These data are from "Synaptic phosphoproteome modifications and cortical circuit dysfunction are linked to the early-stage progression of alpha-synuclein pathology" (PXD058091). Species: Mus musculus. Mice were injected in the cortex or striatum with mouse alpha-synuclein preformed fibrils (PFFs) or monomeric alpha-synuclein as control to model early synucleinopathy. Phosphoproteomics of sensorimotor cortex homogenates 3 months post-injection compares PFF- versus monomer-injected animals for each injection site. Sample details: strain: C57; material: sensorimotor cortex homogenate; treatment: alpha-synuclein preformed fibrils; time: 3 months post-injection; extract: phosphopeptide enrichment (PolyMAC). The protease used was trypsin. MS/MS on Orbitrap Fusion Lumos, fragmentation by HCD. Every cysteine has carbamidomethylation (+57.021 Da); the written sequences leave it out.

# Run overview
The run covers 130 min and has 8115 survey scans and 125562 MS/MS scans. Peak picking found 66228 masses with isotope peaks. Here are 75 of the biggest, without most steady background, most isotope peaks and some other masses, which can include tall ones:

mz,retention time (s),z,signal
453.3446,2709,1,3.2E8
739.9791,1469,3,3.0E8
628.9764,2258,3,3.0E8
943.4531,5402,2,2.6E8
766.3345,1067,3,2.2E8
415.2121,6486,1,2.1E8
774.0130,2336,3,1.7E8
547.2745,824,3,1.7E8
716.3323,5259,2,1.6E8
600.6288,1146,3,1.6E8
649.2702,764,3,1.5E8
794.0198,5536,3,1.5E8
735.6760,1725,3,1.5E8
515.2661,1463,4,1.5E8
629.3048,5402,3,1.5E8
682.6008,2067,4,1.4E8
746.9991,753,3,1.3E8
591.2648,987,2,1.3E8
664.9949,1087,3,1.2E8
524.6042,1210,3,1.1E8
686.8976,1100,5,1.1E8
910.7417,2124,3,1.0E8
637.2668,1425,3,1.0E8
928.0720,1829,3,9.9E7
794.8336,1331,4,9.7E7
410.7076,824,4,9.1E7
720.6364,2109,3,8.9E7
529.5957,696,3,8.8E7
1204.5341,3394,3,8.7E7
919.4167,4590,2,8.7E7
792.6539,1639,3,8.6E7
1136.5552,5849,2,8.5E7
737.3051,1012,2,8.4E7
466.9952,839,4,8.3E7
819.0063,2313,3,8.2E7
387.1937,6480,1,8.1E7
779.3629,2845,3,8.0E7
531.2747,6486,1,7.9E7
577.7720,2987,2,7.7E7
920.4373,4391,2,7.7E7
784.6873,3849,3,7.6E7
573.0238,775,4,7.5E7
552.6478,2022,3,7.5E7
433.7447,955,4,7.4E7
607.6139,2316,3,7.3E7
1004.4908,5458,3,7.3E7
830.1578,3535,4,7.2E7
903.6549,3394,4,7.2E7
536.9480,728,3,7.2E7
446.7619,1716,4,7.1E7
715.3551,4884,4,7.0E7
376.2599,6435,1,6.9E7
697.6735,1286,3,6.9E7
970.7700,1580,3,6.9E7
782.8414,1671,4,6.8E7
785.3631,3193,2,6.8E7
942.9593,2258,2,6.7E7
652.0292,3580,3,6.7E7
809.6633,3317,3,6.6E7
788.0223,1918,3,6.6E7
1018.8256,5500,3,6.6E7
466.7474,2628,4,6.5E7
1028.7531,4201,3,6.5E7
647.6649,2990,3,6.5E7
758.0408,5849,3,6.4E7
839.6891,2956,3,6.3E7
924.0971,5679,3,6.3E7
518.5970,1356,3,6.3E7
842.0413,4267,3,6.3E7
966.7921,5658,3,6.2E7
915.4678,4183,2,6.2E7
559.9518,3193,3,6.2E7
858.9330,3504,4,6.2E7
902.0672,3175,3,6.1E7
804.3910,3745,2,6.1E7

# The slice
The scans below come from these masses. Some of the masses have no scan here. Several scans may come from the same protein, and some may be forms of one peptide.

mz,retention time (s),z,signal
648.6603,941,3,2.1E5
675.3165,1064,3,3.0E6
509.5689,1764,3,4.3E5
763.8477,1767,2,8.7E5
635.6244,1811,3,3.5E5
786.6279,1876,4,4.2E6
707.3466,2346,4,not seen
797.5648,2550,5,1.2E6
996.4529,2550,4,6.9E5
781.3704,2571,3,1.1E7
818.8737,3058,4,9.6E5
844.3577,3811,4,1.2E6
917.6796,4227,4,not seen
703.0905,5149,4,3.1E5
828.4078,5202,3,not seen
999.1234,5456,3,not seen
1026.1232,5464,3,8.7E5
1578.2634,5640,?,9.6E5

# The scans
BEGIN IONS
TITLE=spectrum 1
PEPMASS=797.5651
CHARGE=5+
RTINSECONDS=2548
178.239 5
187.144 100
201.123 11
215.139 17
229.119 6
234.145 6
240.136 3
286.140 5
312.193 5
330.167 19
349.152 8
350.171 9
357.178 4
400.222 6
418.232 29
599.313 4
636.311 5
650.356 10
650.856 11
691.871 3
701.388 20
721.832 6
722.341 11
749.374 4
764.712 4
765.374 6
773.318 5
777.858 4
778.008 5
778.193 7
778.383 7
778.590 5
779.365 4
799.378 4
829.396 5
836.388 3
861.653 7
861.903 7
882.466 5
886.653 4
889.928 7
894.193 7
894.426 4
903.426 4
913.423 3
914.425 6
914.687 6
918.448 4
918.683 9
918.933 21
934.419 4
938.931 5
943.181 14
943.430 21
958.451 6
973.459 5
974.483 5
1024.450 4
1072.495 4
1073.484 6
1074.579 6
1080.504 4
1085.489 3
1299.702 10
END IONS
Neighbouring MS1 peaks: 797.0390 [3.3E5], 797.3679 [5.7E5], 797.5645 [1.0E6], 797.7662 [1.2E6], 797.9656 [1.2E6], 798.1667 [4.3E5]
Peaks accounted for: a(2) 187.144, int ID-CO 201.123, b(2) 215.139, int ID 229.119, y(2) 234.145, int DLG 286.140, b(3) 330.167, int DLGA 357.178, y(4)-H2O 400.222, y(4) 418.232, int PQSSAK 599.313, y(13)^2 650.356, y(13)^2 M+1 650.856, y(14)-H3PO4^2 691.871, y(7) 701.388, y(17)-H2O^2 894.426, y(17)^2 903.426, y(18)^2 938.931, y(11) 1074.579, y(13) 1299.702
Assignment: TIDLGAAAHYTGDKAS(ph)PDQNASTHT(ph)PQSSAKPSVPSSK selected as M+1 45% / TIDLGAAAHYTGDKASPDQNAS(ph)THT(ph)PQSSAKPSVPSSK selected as M+1 10% / TIDLGAAAHY(ph)TGDKASPDQNASTHT(ph)PQSSAKPSVPSSK selected as M+1 5% / TIDLGAAAHYT(ph)GDKASPDQNASTHT(ph)PQSSAKPSVPSSK selected as M+1 5%

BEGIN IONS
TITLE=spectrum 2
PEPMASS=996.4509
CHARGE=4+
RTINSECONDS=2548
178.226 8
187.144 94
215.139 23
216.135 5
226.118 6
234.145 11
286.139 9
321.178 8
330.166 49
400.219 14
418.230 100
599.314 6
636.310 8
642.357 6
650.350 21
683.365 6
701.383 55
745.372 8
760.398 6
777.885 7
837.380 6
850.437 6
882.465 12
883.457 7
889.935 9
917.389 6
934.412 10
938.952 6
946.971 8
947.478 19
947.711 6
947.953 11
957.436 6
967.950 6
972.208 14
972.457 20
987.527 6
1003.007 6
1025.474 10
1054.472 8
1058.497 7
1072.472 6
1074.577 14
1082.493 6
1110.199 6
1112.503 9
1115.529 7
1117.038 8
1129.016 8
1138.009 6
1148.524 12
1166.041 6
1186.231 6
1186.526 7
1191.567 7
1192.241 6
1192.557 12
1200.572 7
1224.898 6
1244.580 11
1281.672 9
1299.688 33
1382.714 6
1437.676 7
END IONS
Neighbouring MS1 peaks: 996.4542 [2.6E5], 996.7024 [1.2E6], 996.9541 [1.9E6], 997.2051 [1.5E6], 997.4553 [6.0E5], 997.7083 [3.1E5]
Peaks accounted for: a(2) 187.144, b(2) 215.139, y(2)-H2O 216.135, int PQ 226.118, y(2) 234.145, int DLG 286.139, y(3) 321.178, b(3) 330.166, y(4)-H2O 400.219, y(4) 418.230, int PQSSAK 599.314, y(13)^2 650.350, y(7)-H2O 683.365, y(7) 701.383, y(15)-H3PO4^2 760.398, b(16)-H3PO4^2 777.885, b(9) 850.437, y(18)^2 938.952, y(19)-H3PO4^2 946.971, b(19)-H3PO4^2 947.953, y(11) 1074.577, y(22)-H3PO4^2 1117.038, y(22)^2 1166.041, y(13)-H2O 1281.672, y(13) 1299.688, y(14)-H3PO4 1382.714
Assignment: TIDLGAAAHYTGDKAS(ph)PDQNASTHT(ph)PQSSAKPSVPSSK 65% / TIDLGAAAHYT(ph)GDKASPDQNASTHT(ph)PQSSAKPSVPSSK 10% / TIDLGAAAHYTGDKAS(ph)PDQNAS(ph)THTPQSSAKPSVPSSK 5%

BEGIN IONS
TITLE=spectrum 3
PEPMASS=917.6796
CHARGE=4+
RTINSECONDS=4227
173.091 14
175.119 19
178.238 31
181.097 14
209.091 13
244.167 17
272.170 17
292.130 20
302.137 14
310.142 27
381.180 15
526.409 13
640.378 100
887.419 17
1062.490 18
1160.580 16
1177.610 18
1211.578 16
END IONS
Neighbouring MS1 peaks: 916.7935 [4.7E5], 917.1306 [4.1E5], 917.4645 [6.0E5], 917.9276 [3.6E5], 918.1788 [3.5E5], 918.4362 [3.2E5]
Peaks accounted for: int TA 173.091, y(1) 175.119, a(2) 181.097, b(2) 209.091, y(5)^2 272.170, b(3)-H2O 292.130, int TAE 302.137, b(3) 310.142, b(4) 381.180, y(6) 640.378
Assignment: (pyro)-QPTAEGSGSDTHSVESLTAQNLSLHSGTAT(ph)PPLTGR 20% / (pyro)-QPTAEGSGSDTHSVESLTAQNLSLHS(ph)GTATPPLTGR 5% / (pyro)-QPTAEGSGSDTHSVESLTAQNLSLHSGT(ph)ATPPLTGR 5% / (pyro)-QPTAEGSGSDTHSVESLTAQNLS(ph)LHSGTATPPLTGR 5%

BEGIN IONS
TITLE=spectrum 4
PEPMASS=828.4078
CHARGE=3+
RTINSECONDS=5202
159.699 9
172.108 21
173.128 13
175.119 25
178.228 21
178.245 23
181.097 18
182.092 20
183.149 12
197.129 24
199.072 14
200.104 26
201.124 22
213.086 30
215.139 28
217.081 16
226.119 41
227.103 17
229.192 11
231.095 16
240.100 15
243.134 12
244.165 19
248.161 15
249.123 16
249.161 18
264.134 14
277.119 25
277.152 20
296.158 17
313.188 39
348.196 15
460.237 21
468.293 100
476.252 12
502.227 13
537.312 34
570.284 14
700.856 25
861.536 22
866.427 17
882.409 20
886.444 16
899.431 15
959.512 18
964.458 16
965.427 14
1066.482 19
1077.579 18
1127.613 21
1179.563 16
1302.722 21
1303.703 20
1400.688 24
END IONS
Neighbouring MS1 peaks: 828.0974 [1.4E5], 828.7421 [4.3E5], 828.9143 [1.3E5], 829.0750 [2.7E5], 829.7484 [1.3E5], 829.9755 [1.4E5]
Peaks accounted for: a(2) 172.108, y(1) 175.119, b(2)-H2O 182.092, int PV 197.129, int DT-H2O 199.072, b(2) 200.104, int DT 217.081, int PQ 226.119, b(3)-NH3 296.158, b(3) 313.188, y(4) 468.293, b(4) 476.252, y(5)-H3PO4 537.312, y(12)^2 700.856, y(8)-H3PO4 861.536, y(15)^2 882.409, y(8) 959.512, b(8)-H2O 964.458, b(8)-NH3 965.427, b(9)-NH3 1066.482, y(12)-H3PO4 1302.722, y(12) 1400.688
Assignment: QALYLMFDTPQESPVKS(ph)PPVR 90%

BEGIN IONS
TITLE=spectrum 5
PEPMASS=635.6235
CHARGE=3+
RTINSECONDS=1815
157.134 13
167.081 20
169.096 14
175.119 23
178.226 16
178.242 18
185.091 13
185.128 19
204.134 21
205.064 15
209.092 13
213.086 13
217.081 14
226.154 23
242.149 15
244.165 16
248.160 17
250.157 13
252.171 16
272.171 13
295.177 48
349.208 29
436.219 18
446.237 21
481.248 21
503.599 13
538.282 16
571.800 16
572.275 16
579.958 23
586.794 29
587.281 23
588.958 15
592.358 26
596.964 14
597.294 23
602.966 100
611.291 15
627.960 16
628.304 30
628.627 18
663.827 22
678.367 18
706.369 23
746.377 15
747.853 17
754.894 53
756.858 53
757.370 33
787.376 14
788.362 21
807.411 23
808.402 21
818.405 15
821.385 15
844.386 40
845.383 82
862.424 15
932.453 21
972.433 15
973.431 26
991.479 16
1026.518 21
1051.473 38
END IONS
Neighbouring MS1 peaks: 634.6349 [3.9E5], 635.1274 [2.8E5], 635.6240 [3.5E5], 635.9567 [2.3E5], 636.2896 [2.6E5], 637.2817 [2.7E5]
Peaks accounted for: b(2)-H3PO4 167.081, b(4)-NH3^2 217.081, y(2) 248.160, b(3)-H3PO4 295.177, y(3) 349.208, b(8)-H3PO4^2 436.219, y(15)^3 579.958, p-H3PO4^3 602.966, b(6)-H3PO4 628.304, y(11)^2 663.827, y(6) 678.367, y(13)-H2O^2 747.853, y(13)^2 756.858, y(7) 807.411, y(9) 1051.473
Assignment: S(ph)PKGEFKDEEETVTTK 99%

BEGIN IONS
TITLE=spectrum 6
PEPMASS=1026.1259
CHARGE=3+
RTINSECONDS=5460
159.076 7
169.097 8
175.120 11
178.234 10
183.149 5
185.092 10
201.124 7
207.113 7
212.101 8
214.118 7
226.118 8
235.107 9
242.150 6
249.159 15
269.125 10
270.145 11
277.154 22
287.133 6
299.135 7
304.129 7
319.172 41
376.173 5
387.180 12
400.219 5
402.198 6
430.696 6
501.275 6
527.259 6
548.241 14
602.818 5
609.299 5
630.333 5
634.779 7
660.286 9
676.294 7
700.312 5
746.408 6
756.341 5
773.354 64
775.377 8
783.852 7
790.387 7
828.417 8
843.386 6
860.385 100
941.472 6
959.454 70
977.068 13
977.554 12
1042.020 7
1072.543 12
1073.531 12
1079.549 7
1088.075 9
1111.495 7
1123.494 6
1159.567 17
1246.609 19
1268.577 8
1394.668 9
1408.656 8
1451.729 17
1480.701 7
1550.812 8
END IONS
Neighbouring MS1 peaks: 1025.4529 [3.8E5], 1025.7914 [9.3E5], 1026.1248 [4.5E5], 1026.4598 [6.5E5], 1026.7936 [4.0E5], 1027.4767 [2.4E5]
Peaks accounted for: int AS 159.076, y(1) 175.120, int SP 185.092, int SI 201.124, int SF-CO 207.113, int PQ 226.118, int SF 235.107, a(2) 249.159, b(2) 277.154, y(3) 319.172, y(8)^2 387.180, y(9)^2 430.696, y(6) 548.241, y(7) 676.294, y(8) 773.354, y(9) 860.385, y(10) 959.454, y(11) 1072.543, y(12) 1159.567, y(13) 1246.609, y(15) 1480.701
Assignment: IYIDS(ph)PTNTSIS(ph)AASFSSLVSPQGGDGSR selected as M+2 25% / IYIDS(ph)PTNTS(ph)ISAASFSSLVSPQGGDGSR selected as M+2 20% / IYIDS(ph)PT(ph)NTSISAASFSSLVSPQGGDGSR selected as M+2 15% / IYIDS(ph)PTNT(ph)SISAASFSSLVSPQGGDGSR selected as M+2 10%

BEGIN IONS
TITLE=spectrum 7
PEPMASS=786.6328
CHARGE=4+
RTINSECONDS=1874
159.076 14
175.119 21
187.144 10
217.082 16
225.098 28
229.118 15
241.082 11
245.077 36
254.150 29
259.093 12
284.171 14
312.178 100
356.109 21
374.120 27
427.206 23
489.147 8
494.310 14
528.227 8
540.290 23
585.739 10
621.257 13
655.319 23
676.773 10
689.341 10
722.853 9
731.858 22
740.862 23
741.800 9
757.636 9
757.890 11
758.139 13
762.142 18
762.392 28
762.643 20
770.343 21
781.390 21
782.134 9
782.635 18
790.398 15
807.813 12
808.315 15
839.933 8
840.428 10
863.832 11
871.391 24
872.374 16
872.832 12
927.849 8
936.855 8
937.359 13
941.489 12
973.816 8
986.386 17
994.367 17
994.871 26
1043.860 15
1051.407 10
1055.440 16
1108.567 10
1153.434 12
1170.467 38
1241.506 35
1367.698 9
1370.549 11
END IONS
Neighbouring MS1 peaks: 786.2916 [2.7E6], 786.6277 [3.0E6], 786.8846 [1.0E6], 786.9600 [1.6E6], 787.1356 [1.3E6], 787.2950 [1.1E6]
Peaks accounted for: b(2) 225.098, y(2) 284.171, y(4) 494.310, b(16)-H2O^2 731.858, b(16)^2 740.862, p-H3PO4^4 762.142, p-H3PO4^4 M+1 762.392, p-H3PO4^4 M+2 762.643, b(17)-H2O^2 781.390, p-H2O^4 782.134, b(17)^2 790.398, b(18)^2 839.933, b(18)^2 M+1 840.428, y(30)^3 973.816, y(11)-H3PO4 1108.567, y(14)-H3PO4 1367.698
Assignment: HSSPVGRPSVGSASSSVVASTSGSKEGS(ph)PLHK 45% / HSSPVGRPSVGSASSSVVASTSGS(ph)KEGSPLHK 5%

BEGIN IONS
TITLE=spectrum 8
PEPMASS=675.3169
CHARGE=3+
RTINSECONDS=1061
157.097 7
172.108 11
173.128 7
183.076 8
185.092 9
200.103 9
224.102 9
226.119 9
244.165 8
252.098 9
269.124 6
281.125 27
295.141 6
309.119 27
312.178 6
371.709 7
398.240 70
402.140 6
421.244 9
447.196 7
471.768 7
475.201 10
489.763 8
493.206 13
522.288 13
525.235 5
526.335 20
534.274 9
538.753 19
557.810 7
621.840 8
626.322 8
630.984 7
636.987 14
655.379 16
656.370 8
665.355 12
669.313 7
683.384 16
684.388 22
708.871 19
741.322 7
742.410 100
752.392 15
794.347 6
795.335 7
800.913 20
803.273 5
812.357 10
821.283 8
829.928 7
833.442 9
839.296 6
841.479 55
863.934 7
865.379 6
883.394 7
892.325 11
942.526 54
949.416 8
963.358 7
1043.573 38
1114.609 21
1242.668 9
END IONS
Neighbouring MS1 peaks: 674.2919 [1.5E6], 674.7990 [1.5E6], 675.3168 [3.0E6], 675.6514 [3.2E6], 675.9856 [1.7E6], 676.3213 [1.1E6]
Peaks accounted for: int PS-CO 157.097, a(2) 172.108, b(2)-NH3 183.076, int PS 185.092, b(2) 200.103, y(2) 244.165, b(3)-H3PO4 269.124, y(7)^2 371.709, y(4) 398.240, y(8)^2 421.244, y(9)^2 471.768, y(10)^2 522.288, y(5) 526.335, y(11)^2 557.810, y(13)^2 621.840, y(6) 655.379, y(14)^2 665.355, p-H2O^3 669.313, y(15)^2 708.871, b(9)-H3PO4 741.322, y(7) 742.410, y(16)^2 752.392, y(17)^2 800.913, b(10)-H3PO4 812.357, b(9)-H2O 821.283, b(9) 839.296, y(8) 841.479, y(19)-H3PO4^2 863.934, b(11)-H3PO4 883.394, b(10)-H2O 892.325, y(9) 942.526, b(11)-H2O 963.358, y(10) 1043.573, y(11) 1114.609, y(13) 1242.668
Assignment: QAS(ph)GPSSSGAATTVSEKPGPK 99%

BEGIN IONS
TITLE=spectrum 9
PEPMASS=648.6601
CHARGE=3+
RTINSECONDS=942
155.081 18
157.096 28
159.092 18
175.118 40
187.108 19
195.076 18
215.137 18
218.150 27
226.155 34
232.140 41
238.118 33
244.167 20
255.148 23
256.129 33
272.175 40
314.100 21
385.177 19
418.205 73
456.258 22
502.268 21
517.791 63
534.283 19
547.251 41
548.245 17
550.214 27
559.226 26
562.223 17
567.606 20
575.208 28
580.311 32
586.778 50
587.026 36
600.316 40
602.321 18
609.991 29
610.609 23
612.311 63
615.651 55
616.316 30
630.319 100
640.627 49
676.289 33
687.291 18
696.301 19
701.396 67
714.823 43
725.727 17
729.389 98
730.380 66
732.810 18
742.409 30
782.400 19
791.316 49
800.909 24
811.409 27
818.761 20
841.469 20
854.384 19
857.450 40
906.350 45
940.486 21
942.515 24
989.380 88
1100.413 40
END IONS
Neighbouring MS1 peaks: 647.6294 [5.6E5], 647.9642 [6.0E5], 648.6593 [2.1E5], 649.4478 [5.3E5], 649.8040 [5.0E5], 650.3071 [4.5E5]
Compared with scan 8, the neutral mass is about 79.97 Da lighter. Shared peaks include that scan's y(2), y(7), y(8), y(9) and y(17)^2.
Peaks accounted for: y(2)-H2O 226.155, y(2) 244.167, y(7) 742.409, y(17)^2 800.909, y(8) 841.469, y(9) 942.515
Assignment: QASGPSSSGAATTVSEKPGPK 90%

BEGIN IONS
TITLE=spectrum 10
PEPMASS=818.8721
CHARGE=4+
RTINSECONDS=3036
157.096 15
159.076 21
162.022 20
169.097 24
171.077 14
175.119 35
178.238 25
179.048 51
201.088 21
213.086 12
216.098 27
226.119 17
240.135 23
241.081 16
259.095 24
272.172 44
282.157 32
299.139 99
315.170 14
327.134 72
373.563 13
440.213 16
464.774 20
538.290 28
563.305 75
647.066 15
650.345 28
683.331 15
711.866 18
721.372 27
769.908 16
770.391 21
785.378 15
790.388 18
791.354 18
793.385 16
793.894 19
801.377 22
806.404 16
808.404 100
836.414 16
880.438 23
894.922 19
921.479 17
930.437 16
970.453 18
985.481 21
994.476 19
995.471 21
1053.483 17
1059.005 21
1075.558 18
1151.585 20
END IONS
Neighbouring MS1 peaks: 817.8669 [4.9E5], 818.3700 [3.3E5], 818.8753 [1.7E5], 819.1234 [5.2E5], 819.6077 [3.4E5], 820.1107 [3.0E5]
Peaks accounted for: int SA 159.076, y(1) 175.119, int NT 216.098, y(5)^2 282.157, a(2) 299.139, b(2) 327.134, y(11)^2 538.290, y(5) 563.305, y(6) 650.345, y(7) 721.372, y(8)-H2O 790.388, y(8) 808.404, y(9) 921.479, y(19)-H3PO4^2 994.476, y(11) 1075.558
Assignment: YYVNTTTNETTWERPSSS(ph)PGISASPGPHR 35% / YYVNTTTNETTWERPS(ph)SSPGISASPGPHR 10% / YYVNTTTNETTWERPSS(ph)SPGISASPGPHR 10% / YYVNTTTNETT(ph)WERPSSSPGISASPGPHR 10%

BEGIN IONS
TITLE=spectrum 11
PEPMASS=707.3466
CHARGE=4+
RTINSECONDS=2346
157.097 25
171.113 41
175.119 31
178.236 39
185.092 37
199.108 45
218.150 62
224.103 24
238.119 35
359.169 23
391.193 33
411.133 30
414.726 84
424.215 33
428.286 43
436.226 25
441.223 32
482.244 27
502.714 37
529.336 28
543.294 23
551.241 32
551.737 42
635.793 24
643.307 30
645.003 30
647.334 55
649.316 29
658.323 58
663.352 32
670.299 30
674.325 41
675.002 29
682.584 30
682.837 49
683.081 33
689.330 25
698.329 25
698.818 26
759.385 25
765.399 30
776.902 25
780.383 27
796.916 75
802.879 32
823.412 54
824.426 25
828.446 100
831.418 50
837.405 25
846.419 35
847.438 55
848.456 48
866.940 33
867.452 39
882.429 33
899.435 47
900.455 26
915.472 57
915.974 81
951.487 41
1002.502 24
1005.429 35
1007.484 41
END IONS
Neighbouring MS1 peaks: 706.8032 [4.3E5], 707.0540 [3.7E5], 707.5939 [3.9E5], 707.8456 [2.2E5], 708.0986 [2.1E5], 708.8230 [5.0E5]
Peaks accounted for: a(2) 171.113, b(2) 199.108, y(2) 218.150, b(7)-NH3^2 391.193, y(8)^2 414.726, y(4) 428.286, b(8)-H2O^2 441.223, y(5) 529.336, y(18)^3 643.307, b(7)-H2O 780.383, y(15)^2 796.916, y(8) 828.446, y(17)-H3PO4^2 866.940, y(18)-H3PO4^2 915.472, y(18)-H3PO4^2 M+1 915.974
Assignment: TPEKLDNTPAS(ph)PPRSPTEPSDTPIAK 85%

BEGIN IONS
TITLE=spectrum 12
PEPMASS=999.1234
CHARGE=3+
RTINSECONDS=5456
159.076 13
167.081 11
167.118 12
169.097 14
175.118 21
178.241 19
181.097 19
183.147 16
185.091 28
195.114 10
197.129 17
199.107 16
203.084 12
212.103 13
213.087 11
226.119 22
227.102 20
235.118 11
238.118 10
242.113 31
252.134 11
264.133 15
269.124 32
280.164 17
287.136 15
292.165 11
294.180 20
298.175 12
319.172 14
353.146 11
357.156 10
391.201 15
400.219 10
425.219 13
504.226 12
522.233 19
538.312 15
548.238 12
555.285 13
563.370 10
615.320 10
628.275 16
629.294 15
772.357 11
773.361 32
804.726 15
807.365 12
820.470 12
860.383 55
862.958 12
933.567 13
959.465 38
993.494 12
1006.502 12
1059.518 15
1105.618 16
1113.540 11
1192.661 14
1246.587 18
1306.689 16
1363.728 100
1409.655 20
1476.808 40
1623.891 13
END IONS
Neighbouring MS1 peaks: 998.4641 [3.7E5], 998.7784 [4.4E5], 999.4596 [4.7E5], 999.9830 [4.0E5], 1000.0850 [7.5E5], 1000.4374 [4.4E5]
Peaks accounted for: y(1) 175.118, y(3) 319.172, y(6) 548.238, y(8) 773.361, y(9) 860.383, y(10) 959.465, y(23)^2 1113.540, y(13) 1246.587
Assignment: IYIDS(ph)PTNTSISAASFSSLVSPQGGDGSR selected as M+1 45% / IY(ph)IDSPTN(deam)TSISAASFSSLVSPQGGDGSR 25% / IY(ph)IDSPTNTSISAASFSSLVSPQGGDGSR selected as M+1 10%

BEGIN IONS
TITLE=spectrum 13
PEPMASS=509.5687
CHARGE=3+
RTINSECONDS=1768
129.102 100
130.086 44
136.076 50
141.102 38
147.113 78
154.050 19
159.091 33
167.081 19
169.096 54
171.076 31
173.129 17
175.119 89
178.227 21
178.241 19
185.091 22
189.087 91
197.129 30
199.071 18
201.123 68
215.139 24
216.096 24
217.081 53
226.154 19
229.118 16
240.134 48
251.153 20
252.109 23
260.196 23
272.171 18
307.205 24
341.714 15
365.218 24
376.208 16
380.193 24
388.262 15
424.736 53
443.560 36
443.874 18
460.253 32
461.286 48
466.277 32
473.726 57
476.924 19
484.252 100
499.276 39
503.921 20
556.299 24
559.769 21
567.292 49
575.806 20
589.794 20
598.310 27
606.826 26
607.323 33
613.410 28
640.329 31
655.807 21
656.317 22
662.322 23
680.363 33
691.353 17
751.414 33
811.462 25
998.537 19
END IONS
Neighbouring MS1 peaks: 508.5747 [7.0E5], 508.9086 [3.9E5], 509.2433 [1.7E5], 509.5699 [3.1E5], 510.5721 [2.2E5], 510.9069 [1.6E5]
Peaks accounted for: y(1)-H2O 129.102, y(1)-NH3 130.086, y(1) 147.113, Imm-W 159.091, a(2) 189.087, b(2)-H2O 199.071, b(2) 217.081, y(2) 260.196, y(5)^2 307.205, y(6)-H3PO4^2 341.714, y(8)-H3PO4^2 499.276, y(9)-H3PO4^2 556.299, y(10)-H3PO4^2 606.826, y(10)-H3PO4^2 M+1 607.323, y(10)^2 655.807, y(7)-H3PO4 811.462
Assignment: SETNWES(ph)PKQIK 99%

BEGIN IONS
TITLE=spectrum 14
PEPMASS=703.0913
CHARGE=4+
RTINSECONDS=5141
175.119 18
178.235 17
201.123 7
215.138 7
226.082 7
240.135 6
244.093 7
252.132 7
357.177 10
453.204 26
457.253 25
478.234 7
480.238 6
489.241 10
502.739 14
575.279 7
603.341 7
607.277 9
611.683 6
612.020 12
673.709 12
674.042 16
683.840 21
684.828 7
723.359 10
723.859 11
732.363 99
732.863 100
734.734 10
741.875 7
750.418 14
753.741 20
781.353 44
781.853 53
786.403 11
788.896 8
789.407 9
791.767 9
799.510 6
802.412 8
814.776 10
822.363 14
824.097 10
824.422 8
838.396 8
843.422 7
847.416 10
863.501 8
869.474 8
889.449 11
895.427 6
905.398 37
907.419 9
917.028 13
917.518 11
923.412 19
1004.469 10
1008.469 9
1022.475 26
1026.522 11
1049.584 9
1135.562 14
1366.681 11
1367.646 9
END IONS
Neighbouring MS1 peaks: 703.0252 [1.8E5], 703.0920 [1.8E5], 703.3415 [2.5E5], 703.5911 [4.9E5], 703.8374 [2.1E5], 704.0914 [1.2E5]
Peaks accounted for: y(1) 175.119, int TV 201.123, y(4) 457.253, b(5) 478.234, b(6) 607.277, y(12)-H3PO4^2 683.840, y(13)-H3PO4^2 732.363, y(13)-H3PO4^2 M+1 732.863, y(13)^2 781.353, y(13)^2 M+1 781.853, y(14)-H3PO4^2 788.896, y(7)-H3PO4 802.412, b(8) 822.363, y(8)-H3PO4 889.449, b(9)-H2O 905.398, b(9) 923.412, b(10)-H2O 1004.469, b(10) 1022.475, y(9)-H3PO4 1026.522, b(11) 1135.562, y(12)-H3PO4 1366.681
Assignment: PPPGEESQTVILPPGWHSYLS(ph)PQGR 90% / PPPGEESQTVILPPGWHS(ph)YLSPQGR 5%

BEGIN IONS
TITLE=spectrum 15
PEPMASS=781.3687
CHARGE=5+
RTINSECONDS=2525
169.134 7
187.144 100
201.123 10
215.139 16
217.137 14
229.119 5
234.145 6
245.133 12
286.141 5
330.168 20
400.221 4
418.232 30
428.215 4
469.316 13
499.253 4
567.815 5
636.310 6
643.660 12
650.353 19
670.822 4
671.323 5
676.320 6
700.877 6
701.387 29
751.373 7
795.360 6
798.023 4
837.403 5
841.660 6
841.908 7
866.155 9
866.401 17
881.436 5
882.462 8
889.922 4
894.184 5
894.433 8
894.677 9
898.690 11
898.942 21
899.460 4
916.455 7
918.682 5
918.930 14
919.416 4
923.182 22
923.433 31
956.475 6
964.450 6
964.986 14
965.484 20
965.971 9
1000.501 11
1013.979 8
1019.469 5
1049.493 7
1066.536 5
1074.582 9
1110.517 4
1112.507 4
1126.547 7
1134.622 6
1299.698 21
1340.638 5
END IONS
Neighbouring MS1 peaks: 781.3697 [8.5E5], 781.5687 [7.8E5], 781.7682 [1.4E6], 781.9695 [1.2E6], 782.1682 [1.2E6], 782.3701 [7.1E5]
Peaks accounted for: a(2) 187.144, int ID-CO 201.123, b(2) 215.139, int ID 229.119, y(2) 234.145, int DLG 286.141, b(3) 330.168, y(4)-H2O 400.221, y(4) 418.232, y(13)^2 650.353, b(20)^3 676.320, y(14)^2 700.877, y(7) 701.387, y(17)-H2O^2 894.433, b(20)^2 1013.979, b(21)^2 1049.493, y(11) 1074.582, y(13) 1299.698
Assignment: TIDLGAAAHYTGDKASPDQNAS(ph)THTPQSSAKPSVPSSK 35% / TIDLGAAAHYTGDKAS(ph)PDQNASTHTPQSSAKPSVPSSK 20% / TIDLGAAAHYTGDKASPDQNAST(ph)HTPQSSAKPSVPSSK 20% / TIDLGAAAHYTGDKASPDQNASTHT(ph)PQSSAKPSVPSSK 5%

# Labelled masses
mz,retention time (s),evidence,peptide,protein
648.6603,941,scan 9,QASGPSSSGAATTVSEKPGPK,Clip2
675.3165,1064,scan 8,QAS(ph)GPSSSGAATTVSEKPGPK,Clip2
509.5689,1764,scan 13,SETNWES(ph)PKQIK,Mtdh
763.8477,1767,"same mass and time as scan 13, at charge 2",SETNWES(ph)PKQIK,Mtdh
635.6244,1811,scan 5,S(ph)PKGEFKDEEETVTTK,Clint1
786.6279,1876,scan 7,HSSPVGRPSVGSASSSVVASTSGSKEGS(ph)PLHK (only a guess),"Clip2, if the peptide is right"
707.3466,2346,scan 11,TPEKLDNTPAS(ph)PPRSPTEPSDTPIAK,Tacc2
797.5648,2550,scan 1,TIDLGAAAHYTGDKAS(ph)PDQNASTHT(ph)PQSSAKPSVPSSK selected as M+1 (only a guess),"Clint1, if the peptide is right"
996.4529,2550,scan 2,TIDLGAAAHYTGDKAS(ph)PDQNASTHT(ph)PQSSAKPSVPSSK (site uncertain),Clint1
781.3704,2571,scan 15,TIDLGAAAHYTGDKASPDQNAS(ph)THTPQSSAKPSVPSSK (only a guess),"Clint1, if the peptide is right"
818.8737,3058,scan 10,YYVNTTTNETTWERPSSS(ph)PGISASPGPHR (only a guess),"Gas7, if the peptide is right"
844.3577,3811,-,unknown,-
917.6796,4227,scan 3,(pyro)-QPTAEGSGSDTHSVESLTAQNLSLHSGTAT(ph)PPLTGR (only a guess),"Clip2, if the peptide is right"
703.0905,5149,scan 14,PPPGEESQTVILPPGWHSYLS(ph)PQGR (site uncertain),Gas7
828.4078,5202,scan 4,QALYLMFDTPQESPVKS(ph)PPVR,Tacc2
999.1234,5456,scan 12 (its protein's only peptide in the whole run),IYIDS(ph)PTNTSISAASFSSLVSPQGGDGSR selected as M+1 (only a guess),"Smpd3, if the peptide is right (rests on one peptide)"
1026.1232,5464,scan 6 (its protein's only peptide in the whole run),IYIDS(ph)PTNTSIS(ph)AASFSSLVSPQGGDGSR selected as M+2 (only a guess),"Smpd3, if the peptide is right (rests on one peptide)"
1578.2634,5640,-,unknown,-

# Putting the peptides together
- Scans 2 and 5: 2 peptides of Clathrin interactor 1 (Clint1, Q99KN9). These scans cover residues 253-268 and 292-329 of its 631 residues. Scans 1 and 15 may belong here too.
- Scans 4 and 11: 2 peptides of Transforming acidic coiled-coil-containing protein 2 (Tacc2, Q9JJG0). These scans cover residues 500-525 and 747-767 of its 1149 residues.